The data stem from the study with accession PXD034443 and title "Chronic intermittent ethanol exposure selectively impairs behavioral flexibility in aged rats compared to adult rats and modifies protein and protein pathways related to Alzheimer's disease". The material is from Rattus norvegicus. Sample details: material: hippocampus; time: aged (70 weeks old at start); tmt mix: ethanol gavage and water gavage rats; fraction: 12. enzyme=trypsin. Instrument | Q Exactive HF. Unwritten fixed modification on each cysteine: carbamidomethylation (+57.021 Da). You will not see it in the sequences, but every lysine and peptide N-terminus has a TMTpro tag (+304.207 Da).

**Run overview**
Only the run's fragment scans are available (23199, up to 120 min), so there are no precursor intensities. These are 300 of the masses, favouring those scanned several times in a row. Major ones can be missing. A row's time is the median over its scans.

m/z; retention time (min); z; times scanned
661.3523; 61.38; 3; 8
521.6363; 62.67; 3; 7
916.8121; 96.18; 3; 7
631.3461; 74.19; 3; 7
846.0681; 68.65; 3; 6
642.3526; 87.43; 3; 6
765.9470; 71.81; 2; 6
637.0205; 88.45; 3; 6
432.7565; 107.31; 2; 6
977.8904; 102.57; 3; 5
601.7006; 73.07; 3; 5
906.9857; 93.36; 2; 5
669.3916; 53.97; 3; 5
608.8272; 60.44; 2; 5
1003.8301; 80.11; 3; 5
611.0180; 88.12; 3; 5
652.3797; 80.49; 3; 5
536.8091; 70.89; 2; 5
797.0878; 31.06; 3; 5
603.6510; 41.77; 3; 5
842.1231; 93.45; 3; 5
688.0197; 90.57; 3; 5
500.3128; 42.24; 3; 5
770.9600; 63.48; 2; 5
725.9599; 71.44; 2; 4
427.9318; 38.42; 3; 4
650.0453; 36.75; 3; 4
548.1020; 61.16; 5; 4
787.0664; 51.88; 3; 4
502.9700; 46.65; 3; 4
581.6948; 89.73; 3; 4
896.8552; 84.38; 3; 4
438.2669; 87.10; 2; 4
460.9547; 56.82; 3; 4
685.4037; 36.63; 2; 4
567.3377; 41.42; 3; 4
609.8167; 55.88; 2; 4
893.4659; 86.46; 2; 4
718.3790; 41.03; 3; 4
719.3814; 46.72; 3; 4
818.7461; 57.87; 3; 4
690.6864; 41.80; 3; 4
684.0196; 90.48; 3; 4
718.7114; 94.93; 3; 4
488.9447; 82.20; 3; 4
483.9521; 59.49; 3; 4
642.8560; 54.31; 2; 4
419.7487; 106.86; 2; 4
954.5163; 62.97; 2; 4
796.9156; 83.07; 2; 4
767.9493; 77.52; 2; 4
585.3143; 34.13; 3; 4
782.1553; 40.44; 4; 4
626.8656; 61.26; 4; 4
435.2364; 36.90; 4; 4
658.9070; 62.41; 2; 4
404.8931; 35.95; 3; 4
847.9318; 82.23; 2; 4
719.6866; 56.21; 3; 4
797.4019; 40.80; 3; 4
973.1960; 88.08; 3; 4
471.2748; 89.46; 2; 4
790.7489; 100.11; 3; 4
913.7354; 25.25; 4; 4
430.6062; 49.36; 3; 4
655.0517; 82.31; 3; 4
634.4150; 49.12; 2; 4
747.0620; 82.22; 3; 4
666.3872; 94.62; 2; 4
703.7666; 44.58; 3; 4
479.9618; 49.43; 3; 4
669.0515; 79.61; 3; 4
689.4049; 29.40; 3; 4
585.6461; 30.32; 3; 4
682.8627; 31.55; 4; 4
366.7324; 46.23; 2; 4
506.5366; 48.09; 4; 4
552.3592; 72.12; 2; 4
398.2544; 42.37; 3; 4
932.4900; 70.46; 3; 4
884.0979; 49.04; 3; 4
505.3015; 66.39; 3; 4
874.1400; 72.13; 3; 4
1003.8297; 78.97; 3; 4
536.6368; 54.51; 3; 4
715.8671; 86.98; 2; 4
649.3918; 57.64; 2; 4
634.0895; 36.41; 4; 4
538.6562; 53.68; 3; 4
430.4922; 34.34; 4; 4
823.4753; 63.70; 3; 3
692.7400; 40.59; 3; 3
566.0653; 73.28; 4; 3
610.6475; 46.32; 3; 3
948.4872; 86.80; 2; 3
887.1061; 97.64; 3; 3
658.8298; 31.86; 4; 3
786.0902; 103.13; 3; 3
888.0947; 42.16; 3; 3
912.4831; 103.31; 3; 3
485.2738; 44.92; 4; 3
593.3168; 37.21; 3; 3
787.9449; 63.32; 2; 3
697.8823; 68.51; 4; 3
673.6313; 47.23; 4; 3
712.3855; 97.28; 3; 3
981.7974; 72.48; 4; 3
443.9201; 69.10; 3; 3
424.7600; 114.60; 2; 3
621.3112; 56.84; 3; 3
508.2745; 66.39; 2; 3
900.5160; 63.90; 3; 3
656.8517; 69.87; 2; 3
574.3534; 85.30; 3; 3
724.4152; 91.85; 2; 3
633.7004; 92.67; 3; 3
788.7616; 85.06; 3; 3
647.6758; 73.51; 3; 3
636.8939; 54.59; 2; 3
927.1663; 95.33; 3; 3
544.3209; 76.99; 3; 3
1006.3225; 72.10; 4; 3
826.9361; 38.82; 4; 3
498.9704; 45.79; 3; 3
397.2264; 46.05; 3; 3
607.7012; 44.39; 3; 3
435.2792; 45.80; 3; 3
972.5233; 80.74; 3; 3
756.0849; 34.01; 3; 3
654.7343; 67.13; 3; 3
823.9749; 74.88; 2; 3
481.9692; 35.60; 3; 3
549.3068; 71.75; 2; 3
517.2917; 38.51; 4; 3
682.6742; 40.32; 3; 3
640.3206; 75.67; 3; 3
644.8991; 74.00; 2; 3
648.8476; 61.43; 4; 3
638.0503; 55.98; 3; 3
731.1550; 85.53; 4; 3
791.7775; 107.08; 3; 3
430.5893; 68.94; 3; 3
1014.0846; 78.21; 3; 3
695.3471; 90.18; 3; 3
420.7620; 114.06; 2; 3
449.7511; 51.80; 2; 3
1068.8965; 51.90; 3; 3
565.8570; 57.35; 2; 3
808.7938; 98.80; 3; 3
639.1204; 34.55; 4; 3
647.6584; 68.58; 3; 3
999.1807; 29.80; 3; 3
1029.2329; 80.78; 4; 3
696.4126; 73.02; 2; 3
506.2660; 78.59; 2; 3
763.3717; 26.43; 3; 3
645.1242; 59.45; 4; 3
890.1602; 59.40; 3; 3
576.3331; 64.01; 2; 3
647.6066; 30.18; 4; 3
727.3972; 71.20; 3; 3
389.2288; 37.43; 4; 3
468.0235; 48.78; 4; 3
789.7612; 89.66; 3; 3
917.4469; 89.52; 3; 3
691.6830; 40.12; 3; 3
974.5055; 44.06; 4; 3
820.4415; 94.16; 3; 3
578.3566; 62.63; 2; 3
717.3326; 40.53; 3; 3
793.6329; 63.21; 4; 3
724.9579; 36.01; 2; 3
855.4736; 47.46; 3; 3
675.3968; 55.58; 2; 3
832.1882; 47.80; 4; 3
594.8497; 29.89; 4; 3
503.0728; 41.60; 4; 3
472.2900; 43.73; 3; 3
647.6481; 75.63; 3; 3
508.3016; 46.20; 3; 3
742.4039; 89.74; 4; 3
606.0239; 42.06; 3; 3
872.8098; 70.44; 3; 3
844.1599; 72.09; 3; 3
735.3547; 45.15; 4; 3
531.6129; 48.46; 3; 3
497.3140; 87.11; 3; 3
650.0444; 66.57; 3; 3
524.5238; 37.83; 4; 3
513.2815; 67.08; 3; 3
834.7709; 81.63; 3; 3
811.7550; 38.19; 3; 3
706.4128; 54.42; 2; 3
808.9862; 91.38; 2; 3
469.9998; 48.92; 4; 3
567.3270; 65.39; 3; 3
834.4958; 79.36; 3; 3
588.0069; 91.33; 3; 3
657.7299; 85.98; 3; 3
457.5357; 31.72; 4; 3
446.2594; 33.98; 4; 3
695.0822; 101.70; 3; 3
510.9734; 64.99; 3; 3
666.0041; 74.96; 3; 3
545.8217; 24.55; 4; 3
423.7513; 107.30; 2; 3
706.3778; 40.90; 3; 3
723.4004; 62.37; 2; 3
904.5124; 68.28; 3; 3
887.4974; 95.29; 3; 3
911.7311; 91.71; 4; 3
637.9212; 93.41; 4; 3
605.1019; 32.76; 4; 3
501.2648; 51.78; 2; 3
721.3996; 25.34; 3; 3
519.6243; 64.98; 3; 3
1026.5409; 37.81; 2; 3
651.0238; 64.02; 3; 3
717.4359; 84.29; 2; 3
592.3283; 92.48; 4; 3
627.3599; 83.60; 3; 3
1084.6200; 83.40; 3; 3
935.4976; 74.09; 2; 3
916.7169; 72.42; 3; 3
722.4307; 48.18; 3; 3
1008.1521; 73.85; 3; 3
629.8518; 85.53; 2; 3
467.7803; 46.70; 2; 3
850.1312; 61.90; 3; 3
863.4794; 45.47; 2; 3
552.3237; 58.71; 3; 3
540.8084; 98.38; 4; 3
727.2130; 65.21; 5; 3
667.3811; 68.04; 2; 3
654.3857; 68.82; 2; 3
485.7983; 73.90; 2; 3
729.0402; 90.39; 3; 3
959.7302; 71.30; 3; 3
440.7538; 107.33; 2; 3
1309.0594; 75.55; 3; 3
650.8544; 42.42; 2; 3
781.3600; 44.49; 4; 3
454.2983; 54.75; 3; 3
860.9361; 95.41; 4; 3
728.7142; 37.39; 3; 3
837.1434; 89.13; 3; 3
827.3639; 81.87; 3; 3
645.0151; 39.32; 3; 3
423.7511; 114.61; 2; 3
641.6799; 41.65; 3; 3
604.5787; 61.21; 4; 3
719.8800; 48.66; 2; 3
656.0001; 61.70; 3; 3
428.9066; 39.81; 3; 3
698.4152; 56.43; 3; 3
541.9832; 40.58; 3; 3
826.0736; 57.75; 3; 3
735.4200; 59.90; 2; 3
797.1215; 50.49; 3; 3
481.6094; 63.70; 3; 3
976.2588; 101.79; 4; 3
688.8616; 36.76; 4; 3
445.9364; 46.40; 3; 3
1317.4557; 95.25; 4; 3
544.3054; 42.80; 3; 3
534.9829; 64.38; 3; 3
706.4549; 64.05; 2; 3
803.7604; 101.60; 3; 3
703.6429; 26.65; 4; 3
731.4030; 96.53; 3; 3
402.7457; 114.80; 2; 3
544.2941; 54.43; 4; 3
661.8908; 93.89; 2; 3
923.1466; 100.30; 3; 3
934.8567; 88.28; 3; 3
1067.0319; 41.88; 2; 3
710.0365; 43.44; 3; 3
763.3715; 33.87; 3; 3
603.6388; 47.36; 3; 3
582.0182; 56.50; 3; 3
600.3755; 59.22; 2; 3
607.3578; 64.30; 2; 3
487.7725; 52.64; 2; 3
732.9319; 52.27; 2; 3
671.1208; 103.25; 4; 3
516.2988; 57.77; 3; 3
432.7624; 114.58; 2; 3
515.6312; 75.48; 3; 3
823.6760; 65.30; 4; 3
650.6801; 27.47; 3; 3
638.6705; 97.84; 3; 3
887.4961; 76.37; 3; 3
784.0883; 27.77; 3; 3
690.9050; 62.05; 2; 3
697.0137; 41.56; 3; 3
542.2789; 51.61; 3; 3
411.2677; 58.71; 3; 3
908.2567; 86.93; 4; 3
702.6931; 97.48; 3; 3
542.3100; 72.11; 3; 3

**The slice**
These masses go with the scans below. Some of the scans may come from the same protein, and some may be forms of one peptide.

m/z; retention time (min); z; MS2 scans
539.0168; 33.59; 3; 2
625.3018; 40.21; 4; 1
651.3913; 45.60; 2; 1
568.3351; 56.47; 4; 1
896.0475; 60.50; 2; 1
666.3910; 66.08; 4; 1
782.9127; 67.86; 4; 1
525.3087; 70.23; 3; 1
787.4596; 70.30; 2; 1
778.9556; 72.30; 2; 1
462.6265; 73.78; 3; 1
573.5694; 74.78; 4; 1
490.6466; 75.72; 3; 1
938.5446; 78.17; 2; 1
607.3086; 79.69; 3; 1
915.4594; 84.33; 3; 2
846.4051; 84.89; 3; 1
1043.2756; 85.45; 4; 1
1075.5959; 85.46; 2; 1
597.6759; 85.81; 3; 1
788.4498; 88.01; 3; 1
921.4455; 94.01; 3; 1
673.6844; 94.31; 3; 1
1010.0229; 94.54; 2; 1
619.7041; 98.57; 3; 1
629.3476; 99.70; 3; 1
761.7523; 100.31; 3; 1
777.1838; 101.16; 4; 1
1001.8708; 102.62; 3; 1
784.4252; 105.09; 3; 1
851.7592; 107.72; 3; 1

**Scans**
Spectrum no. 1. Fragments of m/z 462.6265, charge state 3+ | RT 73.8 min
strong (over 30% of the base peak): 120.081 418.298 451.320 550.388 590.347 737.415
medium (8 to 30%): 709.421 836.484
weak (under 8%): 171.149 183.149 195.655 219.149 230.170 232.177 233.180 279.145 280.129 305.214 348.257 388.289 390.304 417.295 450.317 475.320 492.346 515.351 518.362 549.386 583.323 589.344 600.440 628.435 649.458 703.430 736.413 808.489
Candidate: IGDFVVK (0.99)
Source protein: Sorbitol dehydrogenase (Sord, P27867)
Fragment annotation: Imm-F 120.081 | tag ion 305.214 | a1+ 390.304 | b1+ 418.298 | y1+ 451.320 | b2+ 475.320 | y2+ 550.388 | b3+ 590.347 | y3+ 649.458 | a4+ 709.421 | b4+ 737.415 | a5+ 808.489 | b5+ 836.484

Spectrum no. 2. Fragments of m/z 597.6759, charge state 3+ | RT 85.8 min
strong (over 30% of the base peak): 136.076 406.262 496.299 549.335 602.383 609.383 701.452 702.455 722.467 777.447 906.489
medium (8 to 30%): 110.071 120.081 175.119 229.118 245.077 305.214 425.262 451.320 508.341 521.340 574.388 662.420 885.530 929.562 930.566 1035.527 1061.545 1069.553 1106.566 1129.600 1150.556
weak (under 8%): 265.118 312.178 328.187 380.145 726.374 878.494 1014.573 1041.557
Candidate: PFIDEYILALHR (0.99)
Source protein: Calcium/calmodulin-dependent protein kinase kinase 1 (Camkk1, P97756)
Fragment annotation: Imm-H 110.071 | Imm-F 120.081 | Imm-Y 136.076 | y1+ 175.119 | internal ID 229.118 | internal DE 245.077 | tag ion 305.214 | y2+ 312.178 | y3+ 425.262 | y4+ 496.299 | a2+ 521.340 | b2+ 549.335 | y5+ 609.383 | b3+ 662.420 | y6+ 722.467 | b4+ 777.447 | a5+ 878.494 | y7+ 885.530 | b5+ 906.489 | y8+ 1014.573 | a6+ 1041.557 | b6+ 1069.553 | y9+ 1129.600

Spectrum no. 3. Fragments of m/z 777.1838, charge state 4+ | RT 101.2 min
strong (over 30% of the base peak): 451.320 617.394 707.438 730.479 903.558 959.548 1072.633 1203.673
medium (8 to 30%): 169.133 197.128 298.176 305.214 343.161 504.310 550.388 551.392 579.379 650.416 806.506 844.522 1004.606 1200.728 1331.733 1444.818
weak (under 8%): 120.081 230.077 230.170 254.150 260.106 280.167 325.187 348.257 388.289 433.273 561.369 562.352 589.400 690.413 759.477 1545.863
Candidate: QAIINDLMQLTADSSPVTPVGAQK (0.99)
Source protein: Nuclear receptor coactivator (Ncoa2, F1MA61)
Fragment annotation: internal PV-CO 169.133 | internal PV 197.128 | internal ND 230.077 | internal PVG 254.150 | internal MQ 260.106 | internal PVT-H2O 280.167 | internal PVT 298.176 | tag ion 305.214 | internal PVGA 325.187 | internal IND 343.161 | b1+ 433.273 | y1+ 451.320 | b2+ 504.310 | y2-H2O+ 561.369 | y2-NH3+ 562.352 | y2+ 579.379 | a3+ 589.400 | b3+ 617.394 | y3+ 650.416 | y4-NH3+ 690.413 | y4+ 707.438 | b4+ 730.479 | y5+ 806.506 | b5+ 844.522 | y6+ 903.558 | b6+ 959.548 | y7+ 1004.606 | b7+ 1072.633 | y9+ 1200.728 | b8+ 1203.673 | b9+ 1331.733 | b10+ 1444.818 | b11+ 1545.863

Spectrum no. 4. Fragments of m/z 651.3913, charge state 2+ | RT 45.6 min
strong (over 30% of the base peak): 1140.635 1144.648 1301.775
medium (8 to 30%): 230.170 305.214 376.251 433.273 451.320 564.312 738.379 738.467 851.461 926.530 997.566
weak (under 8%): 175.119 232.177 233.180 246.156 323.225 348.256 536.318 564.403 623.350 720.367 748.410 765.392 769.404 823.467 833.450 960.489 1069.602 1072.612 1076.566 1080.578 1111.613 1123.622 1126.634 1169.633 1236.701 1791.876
Candidate: AGMSSLK (0.99)
Source protein: T-complex protein 1 subunit zeta (Cct6a, F7ELS2)
Fragment annotation: tag ion 305.214 | a1+ 348.256 | b1+ 376.251 | b2+ 433.273 | y1+ 451.320 | a3+ 536.318 | b3+ 564.312 | y2+ 564.403 | b5-H2O+ 720.367 | b5+ 738.379 | y4+ 738.467 | a6+ 823.467 | b6-H2O+ 833.450 | b6+ 851.461 | y6+ 926.530 | prec+ 1301.775

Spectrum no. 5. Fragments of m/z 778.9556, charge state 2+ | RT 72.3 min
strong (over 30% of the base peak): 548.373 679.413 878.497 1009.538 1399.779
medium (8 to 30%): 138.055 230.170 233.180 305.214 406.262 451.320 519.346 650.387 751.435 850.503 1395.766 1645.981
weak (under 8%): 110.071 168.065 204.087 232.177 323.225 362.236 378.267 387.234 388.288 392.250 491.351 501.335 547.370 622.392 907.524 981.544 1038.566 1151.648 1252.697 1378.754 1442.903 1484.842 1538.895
Candidate: TLMEVMPK (0.99)
Source protein: a variant or close relative of Cytoplasmic FMR1-interacting protein (Cyfip2, A0A0G2JT63)
Fragment annotation: tag ion 305.214 | a1+ 378.267 | b1+ 406.262 | y1+ 451.320 | a2+ 491.351 | b2-H2O+ 501.335 | b2+ 519.346 | y2+ 548.373 | a3+ 622.392 | b3+ 650.387 | y3+ 679.413 | a5+ 850.503 | b5+ 878.497 | y5+ 907.524 | a6+ 981.544 | b6+ 1009.538 | y6+ 1038.566 | y7+ 1151.648

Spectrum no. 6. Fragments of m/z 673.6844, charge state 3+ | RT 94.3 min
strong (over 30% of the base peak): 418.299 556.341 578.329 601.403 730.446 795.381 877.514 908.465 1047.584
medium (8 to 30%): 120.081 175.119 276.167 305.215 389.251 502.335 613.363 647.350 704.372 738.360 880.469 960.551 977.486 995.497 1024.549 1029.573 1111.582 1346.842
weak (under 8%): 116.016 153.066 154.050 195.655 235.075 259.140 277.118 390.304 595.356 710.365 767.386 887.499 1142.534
Candidate: LCCGLSM(ox)FEVILTR (0.99)
Source protein: Cytoplasmic FMR1-interacting protein (Cyfip2, A0A0G2JT63)
Fragment annotation: Imm-F 120.081 | y1+ 175.119 | internal SM(ox) 235.075 | y2-NH3+ 259.140 | y2+ 276.167 | internal FE 277.118 | tag ion 305.215 | y3+ 389.251 | a1+ 390.304 | b1+ 418.299 | y4+ 502.335 | b2+ 578.329 | y5+ 601.403 | a3+ 710.365 | y6+ 730.446 | b3+ 738.360 | a4+ 767.386 | b4+ 795.381 | y7+ 877.514 | a5+ 880.469 | b5+ 908.465 | y8-CH4SO+ 960.551 | b6-H2O+ 977.486 | b6+ 995.497 | y8+ 1024.549 | y9-CH4SO+ 1047.584 | y9+ 1111.582 | b7+ 1142.534

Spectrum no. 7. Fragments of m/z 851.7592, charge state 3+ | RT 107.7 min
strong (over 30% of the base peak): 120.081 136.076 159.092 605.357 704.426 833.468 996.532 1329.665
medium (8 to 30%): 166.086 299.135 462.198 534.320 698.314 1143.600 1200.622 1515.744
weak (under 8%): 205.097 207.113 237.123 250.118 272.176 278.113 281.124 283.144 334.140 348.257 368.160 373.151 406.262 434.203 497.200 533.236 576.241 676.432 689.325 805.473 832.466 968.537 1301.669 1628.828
Candidate: TQAVEYFGEWILNPSNYAF (0.99)
Source protein: MAP kinase-activating death domain protein (Madd, O08873)
Fragment annotation: Imm-F 120.081 | Imm-Y 136.076 | Imm-W 159.092 | y1+ 166.086 | internal FG 205.097 | y2+ 237.123 | internal NY-CO 250.118 | internal NY 278.113 | internal NPS-H2O 281.124 | internal NPS 299.135 | internal FGE 334.140 | internal YFG 368.160 | internal GEW 373.151 | b1+ 406.262 | internal PSNY 462.198 | y4-NH3+ 497.200 | internal PSNYA 533.236 | b2+ 534.320 | b3+ 605.357 | a4+ 676.432 | y6+ 698.314 | b4+ 704.426 | a5+ 805.473 | b5+ 833.468 | a6+ 968.537 | b6+ 996.532 | b7+ 1143.600 | b8+ 1200.622 | a9+ 1301.669 | b9+ 1329.665 | b10+ 1515.744 | b11+ 1628.828

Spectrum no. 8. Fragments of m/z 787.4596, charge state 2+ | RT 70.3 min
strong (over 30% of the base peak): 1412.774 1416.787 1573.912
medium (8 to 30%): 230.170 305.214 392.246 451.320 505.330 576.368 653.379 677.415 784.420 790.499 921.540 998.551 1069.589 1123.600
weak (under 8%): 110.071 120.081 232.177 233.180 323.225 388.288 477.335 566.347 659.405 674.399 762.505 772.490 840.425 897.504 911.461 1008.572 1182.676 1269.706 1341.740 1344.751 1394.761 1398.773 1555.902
Candidate: SIATLMSDK (0.99)
Source protein: Anion exchange protein 3 (Slc4a3, P23348)
Fragment annotation: tag ion 305.214 | b1+ 392.246 | y1+ 451.320 | a2+ 477.335 | b2+ 505.330 | y2+ 566.347 | b3+ 576.368 | y3+ 653.379 | b4-H2O+ 659.405 | b4+ 677.415 | a5+ 762.505 | b5-H2O+ 772.490 | y4+ 784.420 | b5+ 790.499 | y5+ 897.504 | b6+ 921.540 | y6+ 998.551 | b7+ 1008.572 | y7+ 1069.589 | b8+ 1123.600 | y8+ 1182.676 | prec+ 1573.912

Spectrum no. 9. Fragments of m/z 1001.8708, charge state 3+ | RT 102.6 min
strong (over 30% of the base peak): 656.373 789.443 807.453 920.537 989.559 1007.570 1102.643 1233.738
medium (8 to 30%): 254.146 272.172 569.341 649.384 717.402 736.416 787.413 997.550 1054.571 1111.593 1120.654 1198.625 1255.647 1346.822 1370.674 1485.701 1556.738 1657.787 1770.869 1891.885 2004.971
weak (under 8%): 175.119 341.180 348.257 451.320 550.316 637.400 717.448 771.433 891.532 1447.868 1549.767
Candidate: SASVSALSLIITADDGSGGPLMSPLSPR (0.99)
Source protein: non-specific serine/threonine protein kinase (Mast3, A0A8I6A5R8)
Fragment annotation: y1+ 175.119 | y2+ 272.172 | b3+ 550.316 | y5+ 569.341 | b4+ 649.384 | y6+ 656.373 | b5+ 736.416 | y7+ 787.413 | b6-H2O+ 789.443 | b6+ 807.453 | b7+ 920.537 | b8-H2O+ 989.559 | y9+ 997.550 | b8+ 1007.570 | y10+ 1054.571 | b9-H2O+ 1102.643 | y11+ 1111.593 | b9+ 1120.654 | y12+ 1198.625 | b10+ 1233.738 | y13+ 1255.647 | b11+ 1346.822 | y14+ 1370.674 | b12+ 1447.868 | y15+ 1485.701 | y16+ 1556.738 | y17+ 1657.787 | y18+ 1770.869

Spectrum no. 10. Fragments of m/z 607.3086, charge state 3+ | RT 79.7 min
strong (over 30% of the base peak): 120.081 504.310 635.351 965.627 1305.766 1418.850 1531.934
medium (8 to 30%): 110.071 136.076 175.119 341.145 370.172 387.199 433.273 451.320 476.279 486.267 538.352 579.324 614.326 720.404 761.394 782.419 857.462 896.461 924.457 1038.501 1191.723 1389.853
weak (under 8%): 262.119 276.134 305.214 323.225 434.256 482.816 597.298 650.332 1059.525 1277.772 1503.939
Candidate: QAMFNYFQVPDR (0.99)
Source protein: N-acetyl-D-glucosamine kinase (Nagk, P81799)
Fragment annotation: Imm-F 120.081 | Imm-Y 136.076 | y1+ 175.119 | internal FN 262.119 | internal FQ 276.134 | tag ion 305.214 | y3-NH3+ 370.172 | y3+ 387.199 | b1+ 433.273 | y4+ 486.267 | b2+ 504.310 | y5-NH3+ 597.298 | y5+ 614.326 | b3+ 635.351 | y6+ 761.394 | b4+ 782.419 | b5+ 896.461 | y7+ 924.457 | y8+ 1038.501 | b6+ 1059.525

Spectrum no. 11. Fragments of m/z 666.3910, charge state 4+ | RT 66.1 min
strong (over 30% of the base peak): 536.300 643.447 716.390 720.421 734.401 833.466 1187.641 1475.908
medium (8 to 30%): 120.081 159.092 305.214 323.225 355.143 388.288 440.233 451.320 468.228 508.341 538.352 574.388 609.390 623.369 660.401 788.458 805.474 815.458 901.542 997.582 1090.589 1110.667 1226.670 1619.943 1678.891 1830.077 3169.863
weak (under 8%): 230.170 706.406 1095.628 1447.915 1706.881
Candidate: SGSPTVPIKPPCIPN(deam)GK (0.99)
Source protein: Calcium/calmodulin-dependent protein kinase type II subunit delta (Camk2d, P15791)
Fragment annotation: tag ion 305.214 | internal PPC 355.143 | y1+ 451.320 | internal PPCI 468.228 | y2+ 508.341 | b3+ 536.300 | y3+ 623.369 | internal PIK 643.447 | a5+ 706.406 | b5-H2O+ 716.390 | y4+ 720.421 | b5+ 734.401 | a6+ 805.474 | b6-H2O+ 815.458 | b6+ 833.466 | internal PIKPPC 997.582 | y7+ 1090.589 | y8+ 1187.641 | a9+ 1447.915 | b9+ 1475.908 | y9+ 1619.943

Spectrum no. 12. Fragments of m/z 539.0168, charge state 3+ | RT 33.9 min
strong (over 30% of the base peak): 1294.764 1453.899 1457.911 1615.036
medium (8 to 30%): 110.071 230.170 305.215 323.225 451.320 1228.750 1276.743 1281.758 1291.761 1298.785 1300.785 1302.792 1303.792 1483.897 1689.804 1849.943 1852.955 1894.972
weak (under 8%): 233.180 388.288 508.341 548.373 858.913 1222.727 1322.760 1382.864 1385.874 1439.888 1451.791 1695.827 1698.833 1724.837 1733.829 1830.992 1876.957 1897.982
Candidate: GAKIDAK (0.60)
Source protein: Ankyrin-3 (Ank3, O70511), if the peptide is right
Fragment annotation: tag ion 305.215 | y1+ 451.320 | prec+ 1615.036

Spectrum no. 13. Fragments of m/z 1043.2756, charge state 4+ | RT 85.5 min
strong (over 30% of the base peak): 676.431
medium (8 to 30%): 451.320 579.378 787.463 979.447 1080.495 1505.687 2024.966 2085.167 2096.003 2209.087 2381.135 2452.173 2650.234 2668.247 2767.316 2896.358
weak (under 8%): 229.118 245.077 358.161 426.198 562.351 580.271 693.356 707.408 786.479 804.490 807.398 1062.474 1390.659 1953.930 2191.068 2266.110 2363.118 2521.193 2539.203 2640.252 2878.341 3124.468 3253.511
Candidate: CDINGDTPNVDPLTHAALGDASEVEIDELQPQK (0.99)
Source protein: MAP kinase-activating death domain protein (Madd, O08873)
Fragment annotation: internal DI 229.118 | internal DE 245.077 | internal EVE 358.161 | internal PNVD 426.198 | y1+ 451.320 | y2-NH3+ 562.351 | y2+ 579.378 | b2+ 580.271 | y3+ 676.431 | b3+ 693.356 | y4-H2O+ 786.479 | y4-NH3+ 787.463 | y4+ 804.490 | b4+ 807.398 | b6+ 979.447 | b7+ 1080.495 | b10+ 1390.659 | b11+ 1505.687 | b15+ 1953.930 | b16+ 2024.966 | b17+ 2096.003 | b18-H2O+ 2191.068 | b18+ 2209.087 | b19+ 2266.110 | b20-H2O+ 2363.118 | b20+ 2381.135 | b21+ 2452.173 | b22-H2O+ 2521.193 | b22+ 2539.203 | a23+ 2640.252 | b23-H2O+ 2650.234 | b23+ 2668.247 | b24+ 2767.316 | b25-H2O+ 2878.341 | b25+ 2896.358 | b27+ 3124.468 | b28+ 3253.511

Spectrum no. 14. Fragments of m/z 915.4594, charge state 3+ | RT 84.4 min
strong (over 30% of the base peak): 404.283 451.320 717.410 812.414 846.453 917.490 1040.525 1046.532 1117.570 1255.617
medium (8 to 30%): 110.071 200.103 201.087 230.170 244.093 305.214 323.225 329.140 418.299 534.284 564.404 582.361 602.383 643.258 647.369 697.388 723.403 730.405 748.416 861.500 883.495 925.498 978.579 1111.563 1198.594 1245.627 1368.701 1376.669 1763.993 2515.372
Candidate: VPTDEAEAQMLGSADLDDMK (0.99)
Source protein: Anion exchange protein 3 (Slc4a3, P23348)
Fragment annotation: internal AQ 200.103 | internal EA 201.087 | tag ion 305.214 | b1+ 404.283 | y1+ 451.320 | y2+ 582.361 | b3+ 602.383 | internal PTDEAE 643.258 | y3+ 697.388 | b4+ 717.410 | y4+ 812.414 | b5+ 846.453 | b6+ 917.490 | y5+ 925.498 | y6+ 1040.525 | b7+ 1046.532 | y7+ 1111.563 | b8+ 1117.570 | y8+ 1198.594 | b9+ 1245.627 | y9+ 1255.617 | y10+ 1368.701 | b10+ 1376.669

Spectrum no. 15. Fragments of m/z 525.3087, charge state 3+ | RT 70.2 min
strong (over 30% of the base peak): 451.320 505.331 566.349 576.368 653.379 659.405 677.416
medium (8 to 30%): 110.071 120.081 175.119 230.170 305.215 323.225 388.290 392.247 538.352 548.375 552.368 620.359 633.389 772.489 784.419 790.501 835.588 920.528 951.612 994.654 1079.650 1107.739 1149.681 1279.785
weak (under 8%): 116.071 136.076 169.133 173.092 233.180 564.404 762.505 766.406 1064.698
The same neutral mass as scan 8, at another charge and at about the same time. Recurring here: scan 8's b2+, b3+, b4+, b5+, y1+, y2+, y3+ and y4+.
Candidate: SIATLMSDK (0.99)
Source protein: Anion exchange protein 3 (Slc4a3, P23348)
Fragment annotation: internal AT 173.092 | tag ion 305.215 | b1+ 392.247 | y1+ 451.320 | b2+ 505.331 | a3+ 548.375 | y2+ 566.349 | b3+ 576.368 | y3+ 653.379 | b4-H2O+ 659.405 | b4+ 677.416 | a5+ 762.505 | y4-H2O+ 766.406 | b5-H2O+ 772.489 | y4+ 784.419 | b5+ 790.501

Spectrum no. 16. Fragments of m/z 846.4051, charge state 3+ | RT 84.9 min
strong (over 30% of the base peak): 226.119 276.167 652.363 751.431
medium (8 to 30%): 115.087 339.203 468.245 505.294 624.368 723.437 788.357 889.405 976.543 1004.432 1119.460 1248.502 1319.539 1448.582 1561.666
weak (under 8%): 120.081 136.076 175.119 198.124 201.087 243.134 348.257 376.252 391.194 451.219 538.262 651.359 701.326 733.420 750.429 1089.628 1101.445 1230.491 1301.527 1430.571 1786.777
Candidate: AEFVPQLEAEDDTSYFDTR (0.99)
Source protein: non-specific serine/threonine protein kinase (Mast3, A0A8I6A5R8)
Fragment annotation: Imm-F 120.081 | Imm-Y 136.076 | y1+ 175.119 | internal PQ-CO 198.124 | internal EA 201.087 | internal PQ 226.119 | internal LE 243.134 | y2+ 276.167 | internal PQL 339.203 | a1+ 348.257 | b1+ 376.252 | y3+ 391.194 | internal PQLE 468.245 | b2+ 505.294 | y4+ 538.262 | a3+ 624.368 | b3+ 652.363 | y5+ 701.326 | a4+ 723.437 | b4-H2O+ 733.420 | b4+ 751.431 | y6+ 788.357 | y7+ 889.405 | b6+ 976.543 | y8+ 1004.432 | b7+ 1089.628 | y9-H2O+ 1101.445 | y9+ 1119.460 | y10-H2O+ 1230.491 | y10+ 1248.502 | y11-H2O+ 1301.527 | y11+ 1319.539 | y12-H2O+ 1430.571 | y12+ 1448.582 | y13+ 1561.666 | y15+ 1786.777

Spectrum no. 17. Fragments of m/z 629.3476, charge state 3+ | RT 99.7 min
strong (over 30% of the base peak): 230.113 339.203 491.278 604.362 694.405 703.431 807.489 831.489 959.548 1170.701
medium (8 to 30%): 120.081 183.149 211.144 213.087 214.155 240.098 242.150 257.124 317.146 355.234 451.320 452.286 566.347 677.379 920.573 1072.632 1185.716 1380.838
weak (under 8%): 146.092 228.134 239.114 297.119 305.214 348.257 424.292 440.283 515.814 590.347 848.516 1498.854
Candidate: ADIVQQLLQQGASPN (0.99)
Source protein: Ankyrin-3 (Ank3, O70511)
Fragment annotation: y2-NH3+ 213.087 | internal QL-CO 214.155 | internal VQ 228.134 | y2+ 230.113 | internal QL 242.150 | internal QQ 257.124 | tag ion 305.214 | y3+ 317.146 | a1+ 348.257 | internal QLL 355.234 | b2+ 491.278 | b3+ 604.362 | b4+ 703.431 | b5+ 831.489 | b6+ 959.548 | b7+ 1072.632 | b8+ 1185.716 | b11+ 1498.854

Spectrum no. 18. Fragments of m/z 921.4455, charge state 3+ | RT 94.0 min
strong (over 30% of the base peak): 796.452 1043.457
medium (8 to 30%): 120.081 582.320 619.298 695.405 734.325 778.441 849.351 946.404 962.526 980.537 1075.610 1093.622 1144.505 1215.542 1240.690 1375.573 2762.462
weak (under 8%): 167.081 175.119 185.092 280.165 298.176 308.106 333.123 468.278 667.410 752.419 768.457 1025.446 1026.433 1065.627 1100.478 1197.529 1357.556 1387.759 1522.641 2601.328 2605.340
Candidate: YNLTPSIFFCATPPDDGNLCR (0.99)
Source protein: Sorbitol dehydrogenase (Sord, P27867)
Fragment annotation: Imm-F 120.081 | internal PS-H2O 167.081 | y1+ 175.119 | internal PS 185.092 | internal PSI-H2O 280.165 | internal PSI 298.176 | internal FC 308.106 | internal CAT 333.123 | b1+ 468.278 | b2+ 582.320 | y5+ 619.298 | a3+ 667.410 | b3+ 695.405 | y6+ 734.325 | a4+ 768.457 | b4-H2O+ 778.441 | b4+ 796.452 | y7+ 849.351 | y8+ 946.404 | b6-H2O+ 962.526 | b6+ 980.537 | y9-H2O+ 1025.446 | y9-NH3+ 1026.433 | y9+ 1043.457 | a7+ 1065.627 | b7-H2O+ 1075.610 | b7+ 1093.622 | y10+ 1144.505 | y11-H2O+ 1197.529 | y11+ 1215.542 | b8+ 1240.690 | y12-H2O+ 1357.556 | y12+ 1375.573 | b9+ 1387.759 | y13+ 1522.641

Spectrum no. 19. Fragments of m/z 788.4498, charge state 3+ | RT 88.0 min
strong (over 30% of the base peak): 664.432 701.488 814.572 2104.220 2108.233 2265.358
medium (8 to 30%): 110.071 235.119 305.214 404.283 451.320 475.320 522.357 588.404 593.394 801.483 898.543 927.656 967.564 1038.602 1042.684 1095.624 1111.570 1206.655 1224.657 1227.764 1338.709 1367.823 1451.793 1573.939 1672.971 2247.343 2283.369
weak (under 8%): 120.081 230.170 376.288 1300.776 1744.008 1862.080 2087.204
Candidate: VALLLLDQGAS(ph)PHAAAK (0.99)
Source protein: Ankyrin-3 (Ank3, O70511)
Fragment annotation: Imm-H 110.071 | internal PH 235.119 | tag ion 305.214 | a1+ 376.288 | b1+ 404.283 | y1+ 451.320 | b2+ 475.320 | y2+ 522.357 | b3+ 588.404 | y3+ 593.394 | y4+ 664.432 | b4+ 701.488 | y5+ 801.483 | b5+ 814.572 | y6+ 898.543 | b6+ 927.656 | y7-H3PO4+ 967.564 | y8-H3PO4+ 1038.602 | b7+ 1042.684 | y9-H3PO4+ 1095.624 | b9+ 1227.764 | y11-H3PO4+ 1338.709 | b11-H3PO4+ 1367.823 | y12-H3PO4+ 1451.793 | b14-H3PO4+ 1672.971 | b15-H3PO4+ 1744.008 | y16-H3PO4+ 1862.080

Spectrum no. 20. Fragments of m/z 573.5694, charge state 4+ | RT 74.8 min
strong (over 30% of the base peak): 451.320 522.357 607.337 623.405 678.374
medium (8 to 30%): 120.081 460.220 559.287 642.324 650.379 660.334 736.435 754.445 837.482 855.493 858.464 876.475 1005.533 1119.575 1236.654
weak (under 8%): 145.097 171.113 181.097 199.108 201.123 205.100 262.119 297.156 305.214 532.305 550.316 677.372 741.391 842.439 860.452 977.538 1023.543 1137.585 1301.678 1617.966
Candidate: STGGAPTFNVTVTMTAK (0.99)
Source protein: Profilin-1 (Pfn1, P62963)
Fragment annotation: Imm-F 120.081 | internal PT-CO 171.113 | internal PT-H2O 181.097 | internal PT 199.108 | internal VT 201.123 | internal FN 262.119 | tag ion 305.214 | y1+ 451.320 | internal PTFN 460.220 | y2+ 522.357 | b3-H2O+ 532.305 | b3+ 550.316 | internal PTFNV 559.287 | b4+ 607.337 | y3+ 623.405 | a5+ 650.379 | internal PTFNVT 660.334 | b5+ 678.374 | y4-H2O+ 736.435 | y4+ 754.445 | y5-H2O+ 837.482 | y5+ 855.493 | b7-H2O+ 858.464 | b7+ 876.475 | b8-H2O+ 1005.533 | b8+ 1023.543 | b9-H2O+ 1119.575 | b9+ 1137.585 | b10+ 1236.654

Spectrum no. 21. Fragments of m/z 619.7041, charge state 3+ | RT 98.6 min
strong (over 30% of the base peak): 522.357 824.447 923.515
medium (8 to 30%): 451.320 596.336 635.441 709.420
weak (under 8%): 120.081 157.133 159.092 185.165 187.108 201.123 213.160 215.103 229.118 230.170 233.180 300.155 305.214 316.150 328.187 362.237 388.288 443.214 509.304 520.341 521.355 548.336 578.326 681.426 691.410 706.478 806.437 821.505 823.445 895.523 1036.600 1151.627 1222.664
Candidate: GFSIDVLDALAK (0.99)
Source protein: Glutamate receptor ionotropic, delta-1 (Grid1, Q62640)
Fragment annotation: Imm-F 120.081 | internal VL-CO 185.165 | internal DV-CO 187.108 | internal SI 201.123 | internal VL 213.160 | internal DV 215.103 | internal ID 229.118 | internal LDA 300.155 | tag ion 305.214 | internal SID 316.150 | internal IDV 328.187 | b1+ 362.237 | internal DVLD 443.214 | y1+ 451.320 | b2+ 509.304 | y2+ 522.357 | b3-H2O+ 578.326 | b3+ 596.336 | y3+ 635.441 | a4+ 681.426 | b4-H2O+ 691.410 | y4+ 706.478 | b4+ 709.420 | b5-H2O+ 806.437 | y5+ 821.505 | b5+ 824.447 | a6+ 895.523 | b6+ 923.515 | b7+ 1036.600 | b8+ 1151.627 | b9+ 1222.664

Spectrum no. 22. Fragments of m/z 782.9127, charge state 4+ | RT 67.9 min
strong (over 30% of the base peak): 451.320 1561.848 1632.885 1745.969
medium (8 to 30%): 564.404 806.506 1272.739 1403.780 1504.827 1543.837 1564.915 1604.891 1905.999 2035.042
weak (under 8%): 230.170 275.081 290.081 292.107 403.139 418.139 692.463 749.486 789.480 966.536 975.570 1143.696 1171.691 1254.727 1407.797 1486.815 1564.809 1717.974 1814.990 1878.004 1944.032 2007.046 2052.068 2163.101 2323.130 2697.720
Candidate: GNVRPFPVTMTGAICEQCGGQIK (0.99)
Source protein: Prickle planar cell polarity protein 2 (Prickle2, A0ABK0LLG8)
Fragment annotation: internal CGG 275.081 | internal CE 290.081 | internal QCGG 403.139 | internal CEQ 418.139 | y1+ 451.320 | y2+ 564.404 | y3+ 692.463 | y4+ 749.486 | y5-NH3+ 789.480 | y5+ 806.506 | y6+ 966.536 | b6+ 975.570 | a8+ 1143.696 | b8+ 1171.691 | b9-H2O+ 1254.727 | b9+ 1272.739 | b10+ 1403.780 | b11-H2O+ 1486.815 | b11+ 1504.827 | b12-H2O+ 1543.837 | b12+ 1561.848 | prec++ 1564.809 | a13+ 1604.891 | b13+ 1632.885 | a14+ 1717.974 | b14+ 1745.969 | a15+ 1878.004 | b15+ 1905.999 | a16+ 2007.046 | b16+ 2035.042 | b17+ 2163.101 | b18+ 2323.130

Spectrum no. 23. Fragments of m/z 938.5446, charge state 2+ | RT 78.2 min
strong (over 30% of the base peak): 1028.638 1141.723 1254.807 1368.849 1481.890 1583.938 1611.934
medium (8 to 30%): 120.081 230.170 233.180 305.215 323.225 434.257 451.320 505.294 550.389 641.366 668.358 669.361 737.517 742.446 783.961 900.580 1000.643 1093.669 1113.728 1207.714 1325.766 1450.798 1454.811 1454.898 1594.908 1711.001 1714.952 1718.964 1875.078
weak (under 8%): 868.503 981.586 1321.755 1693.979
Candidate: KYQILNNEVF (0.99)
Source protein: Cytoplasmic FMR1-interacting protein (Cyfip2, A0A0G2JT63)
Fragment annotation: Imm-F 120.081 | tag ion 305.215 | b1+ 737.517 | b2+ 900.580 | a3+ 1000.643 | b3+ 1028.638 | a4+ 1113.728 | b4+ 1141.723 | b5+ 1254.807 | b6+ 1368.849 | a8+ 1583.938 | b8-NH3+ 1594.908 | b8+ 1611.934 | b9-NH3+ 1693.979 | b9+ 1711.001

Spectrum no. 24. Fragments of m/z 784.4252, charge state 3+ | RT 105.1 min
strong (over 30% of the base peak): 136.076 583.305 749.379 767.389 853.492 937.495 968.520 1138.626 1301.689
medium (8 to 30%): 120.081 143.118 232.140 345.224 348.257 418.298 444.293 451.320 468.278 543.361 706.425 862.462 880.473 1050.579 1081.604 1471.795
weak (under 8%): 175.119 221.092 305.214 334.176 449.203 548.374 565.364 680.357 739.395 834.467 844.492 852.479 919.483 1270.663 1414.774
Candidate: YDPSIGIYGLDFYVVLGR (0.99)
Source protein: Large ribosomal subunit protein uL5 (Rpl11, P62914)
Fragment annotation: Imm-F 120.081 | Imm-Y 136.076 | y1+ 175.119 | internal YG 221.092 | y2+ 232.140 | tag ion 305.214 | internal GIY 334.176 | y3+ 345.224 | y4+ 444.293 | internal YGLD 449.203 | b1+ 468.278 | y5+ 543.361 | b2+ 583.305 | b3+ 680.357 | y6+ 706.425 | a4+ 739.395 | b4-H2O+ 749.379 | b4+ 767.389 | a5+ 852.479 | y7+ 853.492 | b5-H2O+ 862.462 | b5+ 880.473 | b6-H2O+ 919.483 | b6+ 937.495 | y8+ 968.520 | b7+ 1050.579 | y9+ 1081.604 | y10+ 1138.626 | b9+ 1270.663 | y11+ 1301.689 | y12+ 1414.774 | y13+ 1471.795

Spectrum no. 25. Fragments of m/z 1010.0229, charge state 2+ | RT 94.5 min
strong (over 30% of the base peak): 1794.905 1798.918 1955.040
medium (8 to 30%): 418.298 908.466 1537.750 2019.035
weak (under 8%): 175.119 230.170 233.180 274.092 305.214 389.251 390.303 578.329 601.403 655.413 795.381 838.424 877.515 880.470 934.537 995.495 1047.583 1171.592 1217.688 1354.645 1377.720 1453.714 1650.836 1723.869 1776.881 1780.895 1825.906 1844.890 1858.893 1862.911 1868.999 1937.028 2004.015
Same neutral mass as scan 6, in a different charge state and at about the same time. Recurring here: scan 6's b2+, b4+, b5+, b6+, y1+, y3+, y5+ and y7+.
Candidate: LCCGLSM(ox)FEVILTR (0.90)
Source protein: Cytoplasmic FMR1-interacting protein (Cyfip2, A0A0G2JT63)
Fragment annotation: y1+ 175.119 | tag ion 305.214 | y3+ 389.251 | a1+ 390.303 | b1+ 418.298 | b2+ 578.329 | y5+ 601.403 | b4+ 795.381 | y7+ 877.515 | a5+ 880.470 | b5+ 908.466 | b6+ 995.495 | y9-CH4SO+ 1047.583 | y11-CH4SO+ 1217.688 | b9-CH4SO+ 1354.645 | y12-CH4SO+ 1377.720 | b10-CH4SO+ 1453.714 | y13-CH4SO+ 1537.750 | prec+ 2019.035

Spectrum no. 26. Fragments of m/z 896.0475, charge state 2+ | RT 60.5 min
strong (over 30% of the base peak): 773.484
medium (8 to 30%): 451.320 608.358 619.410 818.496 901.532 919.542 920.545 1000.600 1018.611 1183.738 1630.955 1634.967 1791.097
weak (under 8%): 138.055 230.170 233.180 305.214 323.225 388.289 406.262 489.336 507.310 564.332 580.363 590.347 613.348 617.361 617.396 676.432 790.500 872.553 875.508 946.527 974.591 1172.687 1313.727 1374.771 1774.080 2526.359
Candidate: TTTPITVPGPAK (0.50); TTTPLTVPGPAK (0.50)
The I/L forms fit the peaks equally well.
Source protein: Ankyrin-3 (Ank3, O70511)
Fragment annotation (first sequence): tag ion 305.214 | b1+ 406.262 | y1+ 451.320 | b2+ 507.310 | a3+ 580.363 | b3-H2O+ 590.347 | b3+ 608.358 | y3+ 619.410 | y4+ 676.432 | y5+ 773.484 | a5+ 790.500 | b5+ 818.496 | y6+ 872.553 | b6-H2O+ 901.532 | b6+ 919.542 | b6+ M+1 920.545 | b7-H2O+ 1000.600 | b7+ 1018.611 | b9+ 1172.687 | y9+ 1183.738 | prec+ 1791.097

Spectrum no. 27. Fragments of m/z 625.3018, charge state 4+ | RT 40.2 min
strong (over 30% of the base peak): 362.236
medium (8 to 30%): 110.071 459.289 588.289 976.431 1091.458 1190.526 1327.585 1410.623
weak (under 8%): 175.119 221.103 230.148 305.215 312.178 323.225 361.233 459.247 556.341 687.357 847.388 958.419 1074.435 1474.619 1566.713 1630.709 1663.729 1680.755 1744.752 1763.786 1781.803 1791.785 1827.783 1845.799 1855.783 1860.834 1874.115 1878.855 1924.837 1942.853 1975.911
Candidate: GPPPTNGVM(ox)HVDECVEFHR (0.99)
Source protein: Cytoplasmic FMR1-interacting protein (Cyfip2, A0A0G2JT63)
Fragment annotation: Imm-H 110.071 | y1+ 175.119 | tag ion 305.215 | y2+ 312.178 | b1+ 362.236 | y3+ 459.247 | b2+ 459.289 | b3+ 556.341 | y4+ 588.289 | y5+ 687.357 | y6+ 847.388 | y7-H2O+ 958.419 | y7+ 976.431 | y8-NH3+ 1074.435 | y8+ 1091.458 | y9+ 1190.526 | y10+ 1327.585 | y11-CH4SO+ 1410.623 | y11+ 1474.619 | y13-CH4SO+ 1566.713 | y13+ 1630.709 | y14-CH4SO+ 1680.755 | y14+ 1744.752 | y15-CH4SO+ 1781.803 | y15-H2O+ 1827.783 | y15+ 1845.799 | y16-CH4SO+ 1878.855 | y16-H2O+ 1924.837 | y16+ 1942.853 | y17-CH4SO+ 1975.911

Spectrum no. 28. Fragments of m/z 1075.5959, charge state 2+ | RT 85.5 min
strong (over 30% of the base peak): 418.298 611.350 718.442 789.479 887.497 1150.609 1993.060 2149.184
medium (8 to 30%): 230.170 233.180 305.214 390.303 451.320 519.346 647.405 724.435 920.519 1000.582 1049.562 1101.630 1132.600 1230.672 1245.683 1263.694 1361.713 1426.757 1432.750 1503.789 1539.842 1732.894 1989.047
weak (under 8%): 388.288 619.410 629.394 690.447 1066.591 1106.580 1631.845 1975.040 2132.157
Candidate: ITQAAMETIYLCK (0.99)
Source protein: Protein RUFY3 (Rufy3, Q5FVJ0)
Fragment annotation: tag ion 305.214 | a1+ 390.303 | b1+ 418.298 | y1+ 451.320 | b2+ 519.346 | y2+ 611.350 | a3+ 619.410 | b3-H2O+ 629.394 | b3+ 647.405 | a4+ 690.447 | b4+ 718.442 | y3+ 724.435 | b5+ 789.479 | y4+ 887.497 | b6+ 920.519 | y5+ 1000.582 | b7+ 1049.562 | prec-H2O++ 1066.591 | y6+ 1101.630 | b8-H2O+ 1132.600 | b8+ 1150.609 | y7+ 1230.672 | b9-H2O+ 1245.683 | b9+ 1263.694 | y8+ 1361.713 | b10+ 1426.757 | y9+ 1432.750 | y10+ 1503.789 | b11+ 1539.842 | y11+ 1631.845 | y12+ 1732.894

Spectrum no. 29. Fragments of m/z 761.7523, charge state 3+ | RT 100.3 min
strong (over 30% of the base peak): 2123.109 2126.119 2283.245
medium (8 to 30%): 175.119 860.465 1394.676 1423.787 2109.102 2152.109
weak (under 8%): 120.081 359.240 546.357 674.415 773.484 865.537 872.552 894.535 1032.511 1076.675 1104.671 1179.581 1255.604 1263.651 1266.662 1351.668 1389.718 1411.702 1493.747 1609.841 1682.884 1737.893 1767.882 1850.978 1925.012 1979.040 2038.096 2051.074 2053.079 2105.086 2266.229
Candidate: unassigned

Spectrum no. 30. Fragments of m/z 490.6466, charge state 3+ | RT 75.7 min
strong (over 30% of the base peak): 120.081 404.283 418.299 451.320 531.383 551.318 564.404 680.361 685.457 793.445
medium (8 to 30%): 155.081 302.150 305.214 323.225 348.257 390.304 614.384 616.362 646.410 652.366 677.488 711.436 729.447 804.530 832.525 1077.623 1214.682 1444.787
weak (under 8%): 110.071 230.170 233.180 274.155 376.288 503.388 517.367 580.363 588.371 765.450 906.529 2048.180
Candidate: VM(ox)ELLLK (0.90); VM(ox)EIILK (0.05)
The I/L forms fit the peaks equally well.
Source protein: Ankyrin-3 (Ank3, O70511) (or a close relative)
Fragment annotation (first sequence): tag ion 305.214 | a1+ 376.288 | b1+ 404.283 | y1+ 451.320 | b2+ 551.318 | y2+ 564.404 | b3-CH4SO+ 616.362 | a3+ 652.366 | y3+ 677.488 | b3+ 680.361 | b4-CH4SO+ 729.447 | a4+ 765.450 | b4+ 793.445 | b5+ 906.529

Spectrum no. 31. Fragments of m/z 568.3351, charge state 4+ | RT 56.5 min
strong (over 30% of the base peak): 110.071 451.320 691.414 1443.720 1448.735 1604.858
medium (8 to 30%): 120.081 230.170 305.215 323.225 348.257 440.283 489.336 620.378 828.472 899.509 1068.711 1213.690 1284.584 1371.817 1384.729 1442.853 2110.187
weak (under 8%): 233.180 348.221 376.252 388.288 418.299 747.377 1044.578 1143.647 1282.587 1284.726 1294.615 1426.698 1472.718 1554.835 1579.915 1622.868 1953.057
Candidate: ALMAHAMEEVKK (0.99)
Source protein: KH domain-containing, RNA-binding, signal transduction-associated protein 1 (Khdrbs1, Q91V33)
Fragment annotation: Imm-H 110.071 | tag ion 305.215 | a1+ 348.257 | b1+ 376.252 | y1+ 451.320 | b2+ 489.336 | b3+ 620.378 | b4+ 691.414 | b5+ 828.472 | b6+ 899.509 | y6+ 1371.817 | y7+ 1442.853 | y8+ 1579.915

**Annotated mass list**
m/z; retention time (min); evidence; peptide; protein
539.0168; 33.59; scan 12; GAKIDAK (uncertain); Ank3, if the peptide is right
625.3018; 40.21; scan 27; GPPPTNGVM(ox)HVDECVEFHR; Cyfip2
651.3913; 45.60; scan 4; AGMSSLK; Cct6a
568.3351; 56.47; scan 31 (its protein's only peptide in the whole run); ALMAHAMEEVKK; Khdrbs1 (rests on one peptide)
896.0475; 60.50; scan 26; TTTPITVPGPAK (I or L uncertain); Ank3
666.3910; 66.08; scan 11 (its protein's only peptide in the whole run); SGSPTVPIKPPCIPN(deam)GK; Camk2d (rests on one peptide)
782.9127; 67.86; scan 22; GNVRPFPVTMTGAICEQCGGQIK; Prickle2
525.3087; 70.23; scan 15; SIATLMSDK; Slc4a3
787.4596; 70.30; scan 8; SIATLMSDK; Slc4a3
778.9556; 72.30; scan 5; TLMEVMPK; a variant or close relative of Cyfip2
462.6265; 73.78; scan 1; IGDFVVK; Sord
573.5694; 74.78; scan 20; STGGAPTFNVTVTMTAK; Pfn1
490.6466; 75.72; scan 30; VM(ox)ELLLK; Ank3 (or a close relative)
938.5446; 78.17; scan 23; KYQILNNEVF; Cyfip2
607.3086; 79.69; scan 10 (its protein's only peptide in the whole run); QAMFNYFQVPDR; Nagk (rests on one peptide)
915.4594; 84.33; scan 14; VPTDEAEAQMLGSADLDDMK; Slc4a3
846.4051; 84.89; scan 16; AEFVPQLEAEDDTSYFDTR; Mast3
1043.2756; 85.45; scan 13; CDINGDTPNVDPLTHAALGDASEVEIDELQPQK; Madd
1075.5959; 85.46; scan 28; ITQAAMETIYLCK; Rufy3
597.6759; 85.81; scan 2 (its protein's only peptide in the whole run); PFIDEYILALHR; Camkk1 (rests on one peptide)
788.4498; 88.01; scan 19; VALLLLDQGAS(ph)PHAAAK; Ank3
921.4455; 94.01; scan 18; YNLTPSIFFCATPPDDGNLCR; Sord
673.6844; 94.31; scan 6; LCCGLSM(ox)FEVILTR; Cyfip2
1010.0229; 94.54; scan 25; LCCGLSM(ox)FEVILTR; Cyfip2
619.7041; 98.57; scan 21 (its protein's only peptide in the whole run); GFSIDVLDALAK; Grid1 (rests on one peptide)
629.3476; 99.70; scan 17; ADIVQQLLQQGASPN; Ank3
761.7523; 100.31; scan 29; not assigned; -
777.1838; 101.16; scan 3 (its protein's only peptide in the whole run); QAIINDLMQLTADSSPVTPVGAQK; Ncoa2 (rests on one peptide)
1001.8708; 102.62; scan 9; SASVSALSLIITADDGSGGPLMSPLSPR; Mast3
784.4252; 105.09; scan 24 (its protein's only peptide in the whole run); YDPSIGIYGLDFYVVLGR; Rpl11 (rests on one peptide)
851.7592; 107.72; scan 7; TQAVEYFGEWILNPSNYAF; Madd

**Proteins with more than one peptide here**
- Scans 1 and 18: 2 peptides of Sorbitol dehydrogenase (Sord, P27867). These scans cover residues 57-63 and 111-131 of its 357 residues.
- Scans 5, 6, 23, 25 and 27: 4 peptides of Cytoplasmic FMR1-interacting protein (Cyfip2, A0A0G2JT63) or of its close relatives.
- Scans 7 and 13: 2 peptides of MAP kinase-activating death domain protein (Madd, O08873). These scans cover residues 544-562 and 647-679 of its 1602 residues.
- Scans 8, 14 and 15: 2 peptides of Anion exchange protein 3 (Slc4a3, P23348). These scans cover residues 250-269 and 573-581 of its 1227 residues.
- Scans 9 and 16: 2 peptides of non-specific serine/threonine protein kinase (Mast3, A0A8I6A5R8). These scans cover residues 684-702 and 921-948 of its 1330 residues.
- Scans 17, 19, 26 and 30: 4 peptides of Ankyrin-3 (Ank3, O70511). These scans cover residues 423-429, 520-534, 621-637 and 1508-1519 of its 2622 residues. 1 of the peptides could also come from a close relative. Scan 12 may belong here too.